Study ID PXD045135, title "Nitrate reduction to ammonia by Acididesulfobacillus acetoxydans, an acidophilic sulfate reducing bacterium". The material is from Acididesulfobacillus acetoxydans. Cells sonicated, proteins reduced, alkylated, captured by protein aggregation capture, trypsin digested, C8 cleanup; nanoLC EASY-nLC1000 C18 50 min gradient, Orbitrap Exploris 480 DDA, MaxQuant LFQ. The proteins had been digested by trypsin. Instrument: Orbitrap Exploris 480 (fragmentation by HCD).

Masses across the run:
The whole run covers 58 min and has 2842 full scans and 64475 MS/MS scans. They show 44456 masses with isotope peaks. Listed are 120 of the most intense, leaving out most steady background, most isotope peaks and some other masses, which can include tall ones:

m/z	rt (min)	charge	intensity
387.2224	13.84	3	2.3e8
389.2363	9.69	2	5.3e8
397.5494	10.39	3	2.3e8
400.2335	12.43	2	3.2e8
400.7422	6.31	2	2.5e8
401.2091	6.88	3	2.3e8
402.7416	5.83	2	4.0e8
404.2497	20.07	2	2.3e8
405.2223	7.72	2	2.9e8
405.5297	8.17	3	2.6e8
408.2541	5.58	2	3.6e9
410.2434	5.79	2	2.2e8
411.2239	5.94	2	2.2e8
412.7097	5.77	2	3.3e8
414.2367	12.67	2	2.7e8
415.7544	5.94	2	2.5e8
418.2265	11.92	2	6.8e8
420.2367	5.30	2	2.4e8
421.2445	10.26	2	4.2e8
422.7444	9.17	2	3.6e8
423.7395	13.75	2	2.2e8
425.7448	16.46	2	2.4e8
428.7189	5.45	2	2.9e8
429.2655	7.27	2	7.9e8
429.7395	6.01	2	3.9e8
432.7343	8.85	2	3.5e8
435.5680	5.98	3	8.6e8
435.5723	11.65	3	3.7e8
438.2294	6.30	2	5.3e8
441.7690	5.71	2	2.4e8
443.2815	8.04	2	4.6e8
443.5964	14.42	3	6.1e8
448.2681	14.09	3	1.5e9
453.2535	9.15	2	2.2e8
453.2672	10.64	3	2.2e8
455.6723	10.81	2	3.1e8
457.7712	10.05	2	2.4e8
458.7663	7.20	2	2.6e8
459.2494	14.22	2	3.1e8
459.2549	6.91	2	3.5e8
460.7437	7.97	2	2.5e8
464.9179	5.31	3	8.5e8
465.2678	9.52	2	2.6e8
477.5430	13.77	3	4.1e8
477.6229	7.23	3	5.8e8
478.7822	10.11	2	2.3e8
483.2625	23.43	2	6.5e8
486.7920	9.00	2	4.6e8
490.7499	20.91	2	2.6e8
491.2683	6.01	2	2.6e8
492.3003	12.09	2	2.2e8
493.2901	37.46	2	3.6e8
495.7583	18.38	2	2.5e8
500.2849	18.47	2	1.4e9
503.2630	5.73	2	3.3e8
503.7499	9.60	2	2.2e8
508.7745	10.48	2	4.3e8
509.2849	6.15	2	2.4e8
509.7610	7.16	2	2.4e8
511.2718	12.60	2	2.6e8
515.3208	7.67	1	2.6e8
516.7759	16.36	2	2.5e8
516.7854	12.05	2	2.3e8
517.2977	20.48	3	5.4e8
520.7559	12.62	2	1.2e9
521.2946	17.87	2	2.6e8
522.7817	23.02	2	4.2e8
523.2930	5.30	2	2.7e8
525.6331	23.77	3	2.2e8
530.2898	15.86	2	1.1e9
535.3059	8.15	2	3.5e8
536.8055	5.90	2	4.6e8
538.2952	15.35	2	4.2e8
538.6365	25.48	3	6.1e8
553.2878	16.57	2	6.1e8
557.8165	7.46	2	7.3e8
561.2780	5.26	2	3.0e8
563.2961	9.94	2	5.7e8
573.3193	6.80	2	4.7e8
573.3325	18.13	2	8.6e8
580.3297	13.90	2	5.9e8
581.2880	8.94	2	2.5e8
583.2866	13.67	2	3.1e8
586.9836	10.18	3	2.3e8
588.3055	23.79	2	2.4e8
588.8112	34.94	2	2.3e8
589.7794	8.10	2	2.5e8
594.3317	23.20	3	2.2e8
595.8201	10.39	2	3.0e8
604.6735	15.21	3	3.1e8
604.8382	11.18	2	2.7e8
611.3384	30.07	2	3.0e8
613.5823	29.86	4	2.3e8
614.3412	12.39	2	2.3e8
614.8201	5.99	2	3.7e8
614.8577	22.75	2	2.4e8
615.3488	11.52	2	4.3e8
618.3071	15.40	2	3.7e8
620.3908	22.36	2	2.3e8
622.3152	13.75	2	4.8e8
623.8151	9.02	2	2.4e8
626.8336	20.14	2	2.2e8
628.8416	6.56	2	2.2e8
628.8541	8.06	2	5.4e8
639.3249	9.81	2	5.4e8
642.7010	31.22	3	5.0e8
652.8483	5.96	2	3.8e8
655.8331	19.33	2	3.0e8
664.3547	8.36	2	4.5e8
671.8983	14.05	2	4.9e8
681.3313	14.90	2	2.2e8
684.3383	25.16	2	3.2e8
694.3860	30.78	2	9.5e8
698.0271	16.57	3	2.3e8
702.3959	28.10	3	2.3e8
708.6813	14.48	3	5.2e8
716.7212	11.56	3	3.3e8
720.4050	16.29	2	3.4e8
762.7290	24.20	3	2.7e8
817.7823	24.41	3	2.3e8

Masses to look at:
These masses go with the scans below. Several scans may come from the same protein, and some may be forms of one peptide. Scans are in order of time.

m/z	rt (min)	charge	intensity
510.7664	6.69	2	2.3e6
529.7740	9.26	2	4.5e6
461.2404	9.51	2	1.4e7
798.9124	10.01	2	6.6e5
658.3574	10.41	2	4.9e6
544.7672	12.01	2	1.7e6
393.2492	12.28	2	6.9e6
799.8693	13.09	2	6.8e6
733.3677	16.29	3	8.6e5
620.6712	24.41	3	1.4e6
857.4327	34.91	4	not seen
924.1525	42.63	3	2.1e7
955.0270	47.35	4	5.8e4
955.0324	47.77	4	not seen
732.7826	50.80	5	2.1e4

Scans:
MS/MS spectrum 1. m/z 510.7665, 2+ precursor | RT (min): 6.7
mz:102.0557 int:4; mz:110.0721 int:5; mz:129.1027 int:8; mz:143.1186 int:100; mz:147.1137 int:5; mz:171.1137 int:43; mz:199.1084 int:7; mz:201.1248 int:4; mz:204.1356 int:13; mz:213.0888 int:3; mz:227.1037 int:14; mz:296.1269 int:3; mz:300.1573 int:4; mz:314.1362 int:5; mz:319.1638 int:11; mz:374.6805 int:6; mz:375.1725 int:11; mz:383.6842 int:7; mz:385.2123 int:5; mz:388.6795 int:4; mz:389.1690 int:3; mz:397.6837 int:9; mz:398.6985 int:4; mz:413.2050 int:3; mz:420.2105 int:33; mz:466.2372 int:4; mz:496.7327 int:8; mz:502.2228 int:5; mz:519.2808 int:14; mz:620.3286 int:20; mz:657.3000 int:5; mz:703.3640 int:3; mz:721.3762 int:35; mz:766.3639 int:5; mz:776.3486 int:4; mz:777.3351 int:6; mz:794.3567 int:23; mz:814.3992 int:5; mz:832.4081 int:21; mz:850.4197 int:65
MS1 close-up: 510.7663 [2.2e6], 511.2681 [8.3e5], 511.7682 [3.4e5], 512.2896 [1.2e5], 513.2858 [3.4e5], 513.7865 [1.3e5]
Best candidate: AVETTVTDGK (0.99)
Source protein: Amidohydrolase family (DEACI_0295, A0A8S0VYG4)
Marked peaks:
102.0557: imm(E)
129.1027: y1-18
143.1186: a2
147.1137: y1
171.1137: b2
201.1248: int TV
204.1356: y2
300.1573: b3
319.1638: y3
420.2105: y4
519.2808: y5
620.3286: y6
703.3640: y7-18
721.3762: y7
832.4081: y8-18
850.4197: y8

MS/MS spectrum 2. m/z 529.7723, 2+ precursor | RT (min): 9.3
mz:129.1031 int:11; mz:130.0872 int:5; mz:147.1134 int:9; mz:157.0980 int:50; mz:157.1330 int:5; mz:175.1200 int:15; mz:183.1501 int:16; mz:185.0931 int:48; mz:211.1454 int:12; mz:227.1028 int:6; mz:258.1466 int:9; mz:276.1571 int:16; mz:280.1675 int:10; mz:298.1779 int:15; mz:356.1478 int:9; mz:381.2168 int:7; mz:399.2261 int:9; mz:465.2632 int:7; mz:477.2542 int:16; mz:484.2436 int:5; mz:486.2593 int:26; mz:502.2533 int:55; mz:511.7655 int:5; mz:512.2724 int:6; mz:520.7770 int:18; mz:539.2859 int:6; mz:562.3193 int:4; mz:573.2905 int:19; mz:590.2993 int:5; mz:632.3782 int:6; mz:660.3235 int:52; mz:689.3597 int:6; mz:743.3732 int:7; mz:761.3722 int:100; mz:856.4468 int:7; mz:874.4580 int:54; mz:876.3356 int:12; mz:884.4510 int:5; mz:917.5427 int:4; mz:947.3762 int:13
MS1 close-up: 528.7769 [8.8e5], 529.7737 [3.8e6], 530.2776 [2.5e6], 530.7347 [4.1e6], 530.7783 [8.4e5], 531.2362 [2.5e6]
Best candidate: SPLTSAPEEK (0.99)
Source protein: Dimethyl sulfoxide reductase DmsA (DEACI_1722, A0A8S0WHC7)
Marked peaks:
129.1031: y1-18
130.0872: y1-17
147.1134: y1
157.0980: a2
183.1501: int PL-28
185.0931: b2
211.1454: int PL
227.1028: int PE
258.1466: y2-18
276.1571: y2
280.1675: b3-18
298.1779: b3
356.1478: int PEE
381.2168: b4-18
399.2261: b4
477.2542: y9-18^2
484.2436: y4-18
486.2593: b5
502.2533: y4
539.2859: b6-18
573.2905: y5
660.3235: y6
761.3722: y7
856.4468: y8-18
874.4580: y8

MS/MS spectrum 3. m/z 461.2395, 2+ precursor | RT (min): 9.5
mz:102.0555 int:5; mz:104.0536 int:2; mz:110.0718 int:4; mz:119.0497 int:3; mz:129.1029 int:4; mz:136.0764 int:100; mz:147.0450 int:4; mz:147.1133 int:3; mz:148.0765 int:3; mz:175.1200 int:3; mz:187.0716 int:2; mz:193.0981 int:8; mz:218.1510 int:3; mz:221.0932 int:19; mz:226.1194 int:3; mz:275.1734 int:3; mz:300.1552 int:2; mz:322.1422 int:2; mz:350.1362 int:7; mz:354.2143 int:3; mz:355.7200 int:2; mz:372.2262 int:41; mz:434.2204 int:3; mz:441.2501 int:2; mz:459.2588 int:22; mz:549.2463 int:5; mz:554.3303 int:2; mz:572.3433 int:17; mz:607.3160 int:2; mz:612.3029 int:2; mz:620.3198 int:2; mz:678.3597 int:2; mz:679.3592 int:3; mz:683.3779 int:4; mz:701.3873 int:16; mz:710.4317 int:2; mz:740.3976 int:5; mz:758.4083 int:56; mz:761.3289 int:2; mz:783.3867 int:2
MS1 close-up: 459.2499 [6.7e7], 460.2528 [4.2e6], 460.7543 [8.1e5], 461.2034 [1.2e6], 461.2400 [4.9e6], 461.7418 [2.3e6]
Best candidate: YGELSPGAK (0.99)
Source protein: Amidohydrolase family (DEACI_0295, A0A8S0VYG4)
Marked peaks:
102.0555: imm(E)
129.1029: y1-18
136.0764: imm(Y)
147.1133: y1
187.0716: int GE
193.0981: a2
218.1510: y2
221.0932: b2
226.1194: int PGA
275.1734: y3
300.1552: int GEL
322.1422: a3
350.1362: b3
354.2143: y4-18
372.2262: y4
441.2501: y5-18
459.2588: y5
554.3303: y6-18
572.3433: y6
683.3779: y7-18
701.3873: y7
740.3976: y8-18
758.4083: y8

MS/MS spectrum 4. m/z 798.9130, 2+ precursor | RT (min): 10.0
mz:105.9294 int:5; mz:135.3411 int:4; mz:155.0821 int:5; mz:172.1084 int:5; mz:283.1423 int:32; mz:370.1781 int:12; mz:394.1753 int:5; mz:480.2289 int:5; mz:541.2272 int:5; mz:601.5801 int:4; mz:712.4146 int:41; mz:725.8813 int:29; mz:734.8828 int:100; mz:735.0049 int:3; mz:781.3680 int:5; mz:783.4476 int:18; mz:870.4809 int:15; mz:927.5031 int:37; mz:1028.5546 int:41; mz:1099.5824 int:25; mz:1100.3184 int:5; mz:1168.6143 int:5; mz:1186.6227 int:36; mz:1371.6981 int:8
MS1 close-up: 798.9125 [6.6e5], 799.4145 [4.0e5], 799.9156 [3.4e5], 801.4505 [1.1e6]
Best candidate: GAPGQSATGSAPAAQGIR (0.99)
Source protein: Flagellar motor switch FliN/Type III secretion HrcQb (DEACI_0262, A0A8S0X717)
Marked peaks:
155.0821: int PG
283.1423: b4
394.1753: b5-17
480.2289: b6-18
712.4146: y7
725.8813: y16-18^2
734.8828: y16^2
783.4476: y8
870.4809: y9
927.5031: y10
1028.5546: y11
1099.5824: y12
1168.6143: y13-18
1186.6227: y13
1371.6981: y15

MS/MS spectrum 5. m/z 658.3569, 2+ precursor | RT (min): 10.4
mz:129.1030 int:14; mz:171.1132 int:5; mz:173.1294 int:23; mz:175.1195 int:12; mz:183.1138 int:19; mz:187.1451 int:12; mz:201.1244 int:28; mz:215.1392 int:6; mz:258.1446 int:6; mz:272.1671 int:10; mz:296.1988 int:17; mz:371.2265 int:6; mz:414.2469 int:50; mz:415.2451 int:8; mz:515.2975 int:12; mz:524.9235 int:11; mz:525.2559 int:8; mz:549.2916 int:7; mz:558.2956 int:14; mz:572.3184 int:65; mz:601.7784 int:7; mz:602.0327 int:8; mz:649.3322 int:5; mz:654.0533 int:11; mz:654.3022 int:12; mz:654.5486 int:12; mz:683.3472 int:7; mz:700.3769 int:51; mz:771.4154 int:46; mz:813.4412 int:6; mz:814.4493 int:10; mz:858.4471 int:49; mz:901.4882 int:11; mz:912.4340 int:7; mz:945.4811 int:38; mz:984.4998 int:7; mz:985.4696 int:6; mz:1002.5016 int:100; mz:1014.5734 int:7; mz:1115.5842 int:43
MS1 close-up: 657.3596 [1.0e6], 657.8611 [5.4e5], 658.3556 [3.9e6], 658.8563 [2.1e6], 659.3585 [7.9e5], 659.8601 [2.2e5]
Best candidate: VTLGSSAQGTPAAR (0.99)
Source protein: Flagellar motor switch FliN/Type III secretion HrcQb (DEACI_0262, A0A8S0X717)
Marked peaks:
171.1132: int LG
173.1294: a2
175.1195: y1
183.1138: b2-18
187.1451: int TL-28
201.1244: b2
215.1392: int TL
258.1446: int LGS
296.1988: b3-18
371.2265: b4
414.2469: y4
515.2975: y5
549.2916: y12-18^2
558.2956: y12^2
572.3184: y6
683.3472: y7-17
700.3769: y7
771.4154: y8
858.4471: y9
945.4811: y10
984.4998: y11-18
985.4696: y11-17
1002.5016: y11
1115.5842: y12

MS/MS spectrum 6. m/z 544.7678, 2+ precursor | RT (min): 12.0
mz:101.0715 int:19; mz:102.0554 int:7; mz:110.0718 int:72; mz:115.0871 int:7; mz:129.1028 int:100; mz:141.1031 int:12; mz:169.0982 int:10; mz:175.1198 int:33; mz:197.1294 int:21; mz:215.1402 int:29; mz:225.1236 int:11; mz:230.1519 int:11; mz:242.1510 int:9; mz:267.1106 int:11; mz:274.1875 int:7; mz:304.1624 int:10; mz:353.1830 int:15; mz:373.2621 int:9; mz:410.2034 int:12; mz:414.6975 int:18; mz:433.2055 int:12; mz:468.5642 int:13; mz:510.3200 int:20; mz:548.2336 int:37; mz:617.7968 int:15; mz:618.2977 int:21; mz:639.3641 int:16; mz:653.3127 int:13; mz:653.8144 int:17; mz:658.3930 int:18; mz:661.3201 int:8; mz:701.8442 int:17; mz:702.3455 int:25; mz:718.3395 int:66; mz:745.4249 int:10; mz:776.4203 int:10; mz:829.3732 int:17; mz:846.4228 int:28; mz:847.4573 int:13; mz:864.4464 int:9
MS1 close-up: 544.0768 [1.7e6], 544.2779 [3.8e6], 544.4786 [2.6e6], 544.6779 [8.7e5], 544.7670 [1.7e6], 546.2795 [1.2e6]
Best candidate: ELQGIDEER (0.99)
Source protein: Amidohydrolase family (DEACI_0295, A0A8S0VYG4)
Marked peaks:
101.0715: imm(Q)
102.0554: a1
175.1198: y1
215.1402: a2
225.1236: b2-18
304.1624: y2
353.1830: b3-18
410.2034: b4-18
414.6975: y7-18^2
433.2055: y3
548.2336: y4
661.3201: y5
718.3395: y6
829.3732: y7-17

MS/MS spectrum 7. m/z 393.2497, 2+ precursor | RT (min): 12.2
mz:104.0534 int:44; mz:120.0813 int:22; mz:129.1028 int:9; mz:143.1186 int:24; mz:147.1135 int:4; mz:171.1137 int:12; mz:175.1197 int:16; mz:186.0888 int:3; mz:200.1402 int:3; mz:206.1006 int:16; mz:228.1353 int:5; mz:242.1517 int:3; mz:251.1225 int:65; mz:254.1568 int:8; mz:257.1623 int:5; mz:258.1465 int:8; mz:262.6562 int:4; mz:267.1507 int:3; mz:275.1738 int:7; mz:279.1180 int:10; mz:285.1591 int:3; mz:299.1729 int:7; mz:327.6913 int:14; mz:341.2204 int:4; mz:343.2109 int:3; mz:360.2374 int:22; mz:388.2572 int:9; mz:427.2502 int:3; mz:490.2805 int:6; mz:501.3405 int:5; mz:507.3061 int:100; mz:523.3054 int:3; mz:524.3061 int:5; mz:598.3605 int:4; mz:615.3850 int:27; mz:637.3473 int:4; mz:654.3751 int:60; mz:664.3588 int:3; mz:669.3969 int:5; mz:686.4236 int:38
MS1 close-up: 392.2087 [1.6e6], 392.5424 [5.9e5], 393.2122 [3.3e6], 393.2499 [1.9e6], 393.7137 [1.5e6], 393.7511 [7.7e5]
Best candidate: VANLLQK (0.99)
Source protein: Amidohydrolase family (DEACI_0295, A0A8S0VYG4)
Marked peaks:
129.1028: y1-18
143.1186: a2
147.1135: y1
171.1137: b2
257.1623: a3
258.1465: y2-17
275.1738: y2
285.1591: b3
299.1729: int ANL
341.2204: int NLL
388.2572: y3
501.3405: y4
598.3605: y5-17
615.3850: y5
669.3969: y6-17
686.4236: y6

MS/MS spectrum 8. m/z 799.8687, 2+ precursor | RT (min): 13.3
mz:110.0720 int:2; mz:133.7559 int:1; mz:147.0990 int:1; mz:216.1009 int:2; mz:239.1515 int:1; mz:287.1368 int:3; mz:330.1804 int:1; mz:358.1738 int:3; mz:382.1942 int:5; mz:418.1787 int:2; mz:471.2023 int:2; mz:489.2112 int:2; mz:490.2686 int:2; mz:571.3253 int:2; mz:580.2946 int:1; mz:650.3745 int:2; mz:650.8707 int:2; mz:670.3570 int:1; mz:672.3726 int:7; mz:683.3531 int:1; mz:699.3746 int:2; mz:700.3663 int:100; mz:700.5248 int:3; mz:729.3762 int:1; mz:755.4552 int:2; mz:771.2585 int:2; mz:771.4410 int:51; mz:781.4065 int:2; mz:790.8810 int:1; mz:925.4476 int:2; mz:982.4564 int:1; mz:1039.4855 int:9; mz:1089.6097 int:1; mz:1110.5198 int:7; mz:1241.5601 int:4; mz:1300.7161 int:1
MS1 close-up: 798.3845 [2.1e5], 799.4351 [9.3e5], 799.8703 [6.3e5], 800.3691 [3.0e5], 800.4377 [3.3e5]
Best candidate: SGAAAMAGGGSSGFAGAGSK (0.90)
Source protein: Flagellar motor switch FliN/Type III secretion HrcQb (DEACI_0262, A0A8S0X717)
Marked peaks:
216.1009: b3
287.1368: b4
330.1804: a5
358.1738: b5
471.2023: b6-18
489.2112: b6
490.2686: y6
925.4476: y11
982.4564: y12
1039.4855: y13
1110.5198: y14
1241.5601: y15

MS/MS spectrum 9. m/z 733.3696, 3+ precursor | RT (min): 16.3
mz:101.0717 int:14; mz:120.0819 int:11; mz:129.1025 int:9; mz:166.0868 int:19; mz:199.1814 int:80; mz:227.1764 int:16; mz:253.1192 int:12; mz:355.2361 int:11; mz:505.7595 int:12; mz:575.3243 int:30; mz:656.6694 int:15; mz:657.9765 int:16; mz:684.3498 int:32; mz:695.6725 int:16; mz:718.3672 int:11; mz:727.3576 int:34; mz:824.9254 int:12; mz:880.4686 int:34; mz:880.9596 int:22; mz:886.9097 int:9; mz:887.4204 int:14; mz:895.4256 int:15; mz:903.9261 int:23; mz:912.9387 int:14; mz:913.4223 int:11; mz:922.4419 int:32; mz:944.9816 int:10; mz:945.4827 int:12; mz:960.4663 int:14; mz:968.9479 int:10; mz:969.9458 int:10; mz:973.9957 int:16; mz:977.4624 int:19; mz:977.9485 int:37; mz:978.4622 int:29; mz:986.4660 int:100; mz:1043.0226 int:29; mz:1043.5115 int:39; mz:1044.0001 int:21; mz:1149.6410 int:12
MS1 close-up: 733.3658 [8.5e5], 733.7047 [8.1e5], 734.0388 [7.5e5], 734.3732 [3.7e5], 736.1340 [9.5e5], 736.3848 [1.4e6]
Best candidate: IIQAYEREADRTGQKEGSF (0.99)
Source protein: PhoH-like protein (DEACI_1274, A0A8S0WRR6)
Marked peaks:
101.0717: imm(Q)
120.0819: imm(F)
166.0868: y1
199.1814: a2
227.1764: b2
253.1192: y2
355.2361: b3
657.9765: y17^3
695.6725: y18^3
727.3576: parent-18^3
880.4686: b15^2
886.9097: y15^2
913.4223: y16-18^2
922.4419: y16^2
944.9816: b16^2
945.4827: b16^2 M+1
977.4624: y17-18^2
977.9485: y17-17^2
986.4660: y17^2

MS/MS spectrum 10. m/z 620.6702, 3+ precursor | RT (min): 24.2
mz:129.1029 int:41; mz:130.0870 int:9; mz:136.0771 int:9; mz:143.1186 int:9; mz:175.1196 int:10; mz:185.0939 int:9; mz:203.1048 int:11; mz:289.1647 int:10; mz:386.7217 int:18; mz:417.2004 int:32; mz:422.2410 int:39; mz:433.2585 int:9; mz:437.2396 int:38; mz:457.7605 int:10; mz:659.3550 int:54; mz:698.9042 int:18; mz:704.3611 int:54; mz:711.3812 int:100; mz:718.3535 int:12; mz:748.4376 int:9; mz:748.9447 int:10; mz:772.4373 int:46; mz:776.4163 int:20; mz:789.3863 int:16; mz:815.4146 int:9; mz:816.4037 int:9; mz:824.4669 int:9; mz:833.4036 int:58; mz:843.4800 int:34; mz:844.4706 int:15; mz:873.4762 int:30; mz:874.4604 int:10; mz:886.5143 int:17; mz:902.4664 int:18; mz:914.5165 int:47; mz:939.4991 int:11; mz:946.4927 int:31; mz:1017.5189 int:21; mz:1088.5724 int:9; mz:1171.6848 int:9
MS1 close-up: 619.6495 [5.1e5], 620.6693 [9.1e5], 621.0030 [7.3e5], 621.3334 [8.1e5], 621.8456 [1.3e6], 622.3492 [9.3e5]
Best candidate: RYLPELAALEGEEGGKK (0.90)
Source protein: Selenium-dependent molybdenum hydroxylase system protein, YqeB (DEACI_0991, A0A8S0W765)
Marked peaks:
129.1029: y1-18
130.0870: y1-17
136.0771: imm(Y)
386.7217: b6^2
417.2004: y8^2
422.2410: b7^2
433.2585: b3
457.7605: b8^2
659.3550: b5
704.3611: y7
772.4373: b6
833.4036: y8
843.4800: b7
886.5143: a8
914.5165: b8
946.4927: y9
1017.5189: y10
1088.5724: y11
Probably mixed in: TTVDIPLPDGGR (2+, m/z 620.83): y1 175.1196, b2 203.1048, y3 289.1647, y7 711.3812, y8 824.4669, y9 939.4991

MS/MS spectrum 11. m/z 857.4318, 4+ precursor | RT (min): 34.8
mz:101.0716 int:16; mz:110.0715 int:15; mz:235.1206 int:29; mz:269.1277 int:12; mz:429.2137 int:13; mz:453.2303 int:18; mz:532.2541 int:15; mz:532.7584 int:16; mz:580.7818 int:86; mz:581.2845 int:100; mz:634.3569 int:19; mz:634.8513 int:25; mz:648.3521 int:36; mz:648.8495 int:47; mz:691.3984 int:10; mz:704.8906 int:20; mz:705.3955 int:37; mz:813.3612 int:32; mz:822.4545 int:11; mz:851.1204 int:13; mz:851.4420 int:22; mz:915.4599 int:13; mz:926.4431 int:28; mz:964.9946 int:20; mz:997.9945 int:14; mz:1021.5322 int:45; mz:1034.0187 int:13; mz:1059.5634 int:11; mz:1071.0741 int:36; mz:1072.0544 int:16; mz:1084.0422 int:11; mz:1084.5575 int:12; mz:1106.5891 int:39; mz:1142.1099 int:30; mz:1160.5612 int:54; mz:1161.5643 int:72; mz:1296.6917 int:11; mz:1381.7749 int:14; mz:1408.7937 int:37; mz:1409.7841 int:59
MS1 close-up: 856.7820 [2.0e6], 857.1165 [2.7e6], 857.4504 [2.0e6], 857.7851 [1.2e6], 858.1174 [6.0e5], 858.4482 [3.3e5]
Best candidate: NMASLTIGLGPGFTAGEDVDQVVETNRGHNLGR selected as M+1 (0.40)
Source protein: Selenium-dependent molybdenum hydroxylase system protein, YqeB (DEACI_0991, A0A8S0W765), if the peptide is right
Marked peaks:
101.0716: imm(Q)
110.0715: imm(H)
997.9945: y18^2
1084.0422: y20^2

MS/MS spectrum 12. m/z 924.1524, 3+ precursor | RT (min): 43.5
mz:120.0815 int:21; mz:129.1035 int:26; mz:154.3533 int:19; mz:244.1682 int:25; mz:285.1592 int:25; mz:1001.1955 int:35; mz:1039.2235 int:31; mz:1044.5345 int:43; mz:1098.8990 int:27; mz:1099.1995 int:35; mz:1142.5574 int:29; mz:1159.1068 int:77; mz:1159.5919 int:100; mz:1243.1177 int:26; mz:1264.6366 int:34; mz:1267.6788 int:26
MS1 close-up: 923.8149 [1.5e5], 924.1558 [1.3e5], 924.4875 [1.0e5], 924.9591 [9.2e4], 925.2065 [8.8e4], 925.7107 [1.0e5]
Best candidate: no confident match

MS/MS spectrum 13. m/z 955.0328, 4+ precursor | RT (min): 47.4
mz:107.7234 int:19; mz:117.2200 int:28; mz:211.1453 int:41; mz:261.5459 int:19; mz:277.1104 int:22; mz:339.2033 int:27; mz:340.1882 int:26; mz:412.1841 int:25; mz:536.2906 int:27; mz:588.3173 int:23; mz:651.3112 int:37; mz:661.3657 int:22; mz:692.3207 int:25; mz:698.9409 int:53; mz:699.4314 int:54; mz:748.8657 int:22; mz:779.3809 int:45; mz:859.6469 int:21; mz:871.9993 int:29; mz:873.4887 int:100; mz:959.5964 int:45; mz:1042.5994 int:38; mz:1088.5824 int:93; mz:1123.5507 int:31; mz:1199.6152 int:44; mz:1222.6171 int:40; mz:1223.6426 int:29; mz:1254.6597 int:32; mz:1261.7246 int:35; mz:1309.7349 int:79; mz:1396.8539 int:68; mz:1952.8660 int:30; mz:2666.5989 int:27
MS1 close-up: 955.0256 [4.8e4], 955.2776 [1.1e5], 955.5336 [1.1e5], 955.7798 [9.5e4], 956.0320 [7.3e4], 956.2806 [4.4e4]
Best candidate: FTPLEPGQETVPPNNLDLIMDVPLQVSVELGKAKK (0.60)
Source protein: Flagellar motor switch FliN/Type III secretion HrcQb (DEACI_0262, A0A8S0X717), if the peptide is right
Marked peaks:
339.2033: int PLQ
340.1882: int PLE
412.1841: int EPGQ
651.3112: int PPNNLD
698.9409: y13^2
873.4887: y24^3
959.5964: y9
1199.6152: b11
1309.7349: y24^2
1396.8539: y13

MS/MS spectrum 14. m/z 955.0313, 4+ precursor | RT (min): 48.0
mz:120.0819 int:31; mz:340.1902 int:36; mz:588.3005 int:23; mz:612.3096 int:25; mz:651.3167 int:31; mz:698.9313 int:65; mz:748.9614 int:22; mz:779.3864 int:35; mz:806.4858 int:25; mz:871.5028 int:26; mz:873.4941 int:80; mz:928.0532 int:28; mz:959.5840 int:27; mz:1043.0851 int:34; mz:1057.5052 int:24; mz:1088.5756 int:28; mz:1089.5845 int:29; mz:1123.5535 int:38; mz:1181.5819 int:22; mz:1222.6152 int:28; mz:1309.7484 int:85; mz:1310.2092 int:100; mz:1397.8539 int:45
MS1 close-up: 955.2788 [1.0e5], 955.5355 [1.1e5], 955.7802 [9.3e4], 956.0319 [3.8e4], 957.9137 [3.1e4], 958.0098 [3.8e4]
Best candidate: FTPLEPGQETVPPNNLDLIMDVPLQVSVELGKAKK (0.60)
Source protein: Flagellar motor switch FliN/Type III secretion HrcQb (DEACI_0262, A0A8S0X717), if the peptide is right
Marked peaks:
120.0819: imm(F)
340.1902: int PLE
588.3005: b5
651.3167: int PPNNLD
698.9313: y13^2
871.5028: y16^2
873.4941: y24^3
928.0532: y17^2
959.5840: y9
1181.5819: b11-18
1309.7484: y24^2

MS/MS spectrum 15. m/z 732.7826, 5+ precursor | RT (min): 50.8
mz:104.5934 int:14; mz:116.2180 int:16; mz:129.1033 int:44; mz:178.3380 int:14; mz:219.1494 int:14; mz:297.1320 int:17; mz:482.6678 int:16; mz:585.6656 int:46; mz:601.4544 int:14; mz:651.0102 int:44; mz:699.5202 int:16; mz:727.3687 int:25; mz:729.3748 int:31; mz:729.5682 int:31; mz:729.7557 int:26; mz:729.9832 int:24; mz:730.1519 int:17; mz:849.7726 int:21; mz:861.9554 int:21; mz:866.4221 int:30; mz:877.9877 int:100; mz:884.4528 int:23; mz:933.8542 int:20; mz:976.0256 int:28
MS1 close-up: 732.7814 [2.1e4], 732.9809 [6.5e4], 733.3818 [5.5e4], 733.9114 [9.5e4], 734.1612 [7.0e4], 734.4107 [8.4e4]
Best candidate: no peptide assigned

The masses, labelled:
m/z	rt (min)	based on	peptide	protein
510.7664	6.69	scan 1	AVETTVTDGK	Amidohydrolase family (A0A8S0VYG4)
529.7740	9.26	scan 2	SPLTSAPEEK	Dimethyl sulfoxide reductase DmsA (A0A8S0WHC7)
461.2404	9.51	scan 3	YGELSPGAK	Amidohydrolase family (A0A8S0VYG4)
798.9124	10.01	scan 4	GAPGQSATGSAPAAQGIR	Flagellar motor switch FliN/Type III secretion HrcQb (A0A8S0X717)
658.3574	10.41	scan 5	VTLGSSAQGTPAAR	Flagellar motor switch FliN/Type III secretion HrcQb (A0A8S0X717)
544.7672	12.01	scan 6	ELQGIDEER	Amidohydrolase family (A0A8S0VYG4)
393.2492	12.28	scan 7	VANLLQK	Amidohydrolase family (A0A8S0VYG4)
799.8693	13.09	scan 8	SGAAAMAGGGSSGFAGAGSK	Flagellar motor switch FliN/Type III secretion HrcQb (A0A8S0X717)
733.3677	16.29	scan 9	IIQAYEREADRTGQKEGSF	PhoH-like protein (A0A8S0WRR6)
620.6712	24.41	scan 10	RYLPELAALEGEEGGKK	Selenium-dependent molybdenum hydroxylase system protein, YqeB (A0A8S0W765)
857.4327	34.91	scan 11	NMASLTIGLGPGFTAGEDVDQVVETNRGHNLGR selected as M+1 (only a guess)	Selenium-dependent molybdenum hydroxylase system protein, YqeB (A0A8S0W765), if the peptide is right
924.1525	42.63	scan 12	unassigned	-
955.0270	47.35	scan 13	FTPLEPGQETVPPNNLDLIMDVPLQVSVELGKAKK (uncertain)	Flagellar motor switch FliN/Type III secretion HrcQb (A0A8S0X717), if the peptide is right
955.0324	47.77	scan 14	FTPLEPGQETVPPNNLDLIMDVPLQVSVELGKAKK (uncertain)	Flagellar motor switch FliN/Type III secretion HrcQb (A0A8S0X717), if the peptide is right
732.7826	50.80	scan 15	unassigned	-

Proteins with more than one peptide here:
- Scans 1, 3, 6 and 7: 4 peptides of Amidohydrolase family (DEACI_0295, A0A8S0VYG4). These scans cover residues 324-330, 363-371, 402-411 and 418-426 of its 442 residues.
- Scans 4, 5 and 8: 3 peptides of Flagellar motor switch FliN/Type III secretion HrcQb (DEACI_0262, A0A8S0X717). These scans cover residues 242-293 of its 436 residues. Scans 13 and 14 may belong here too.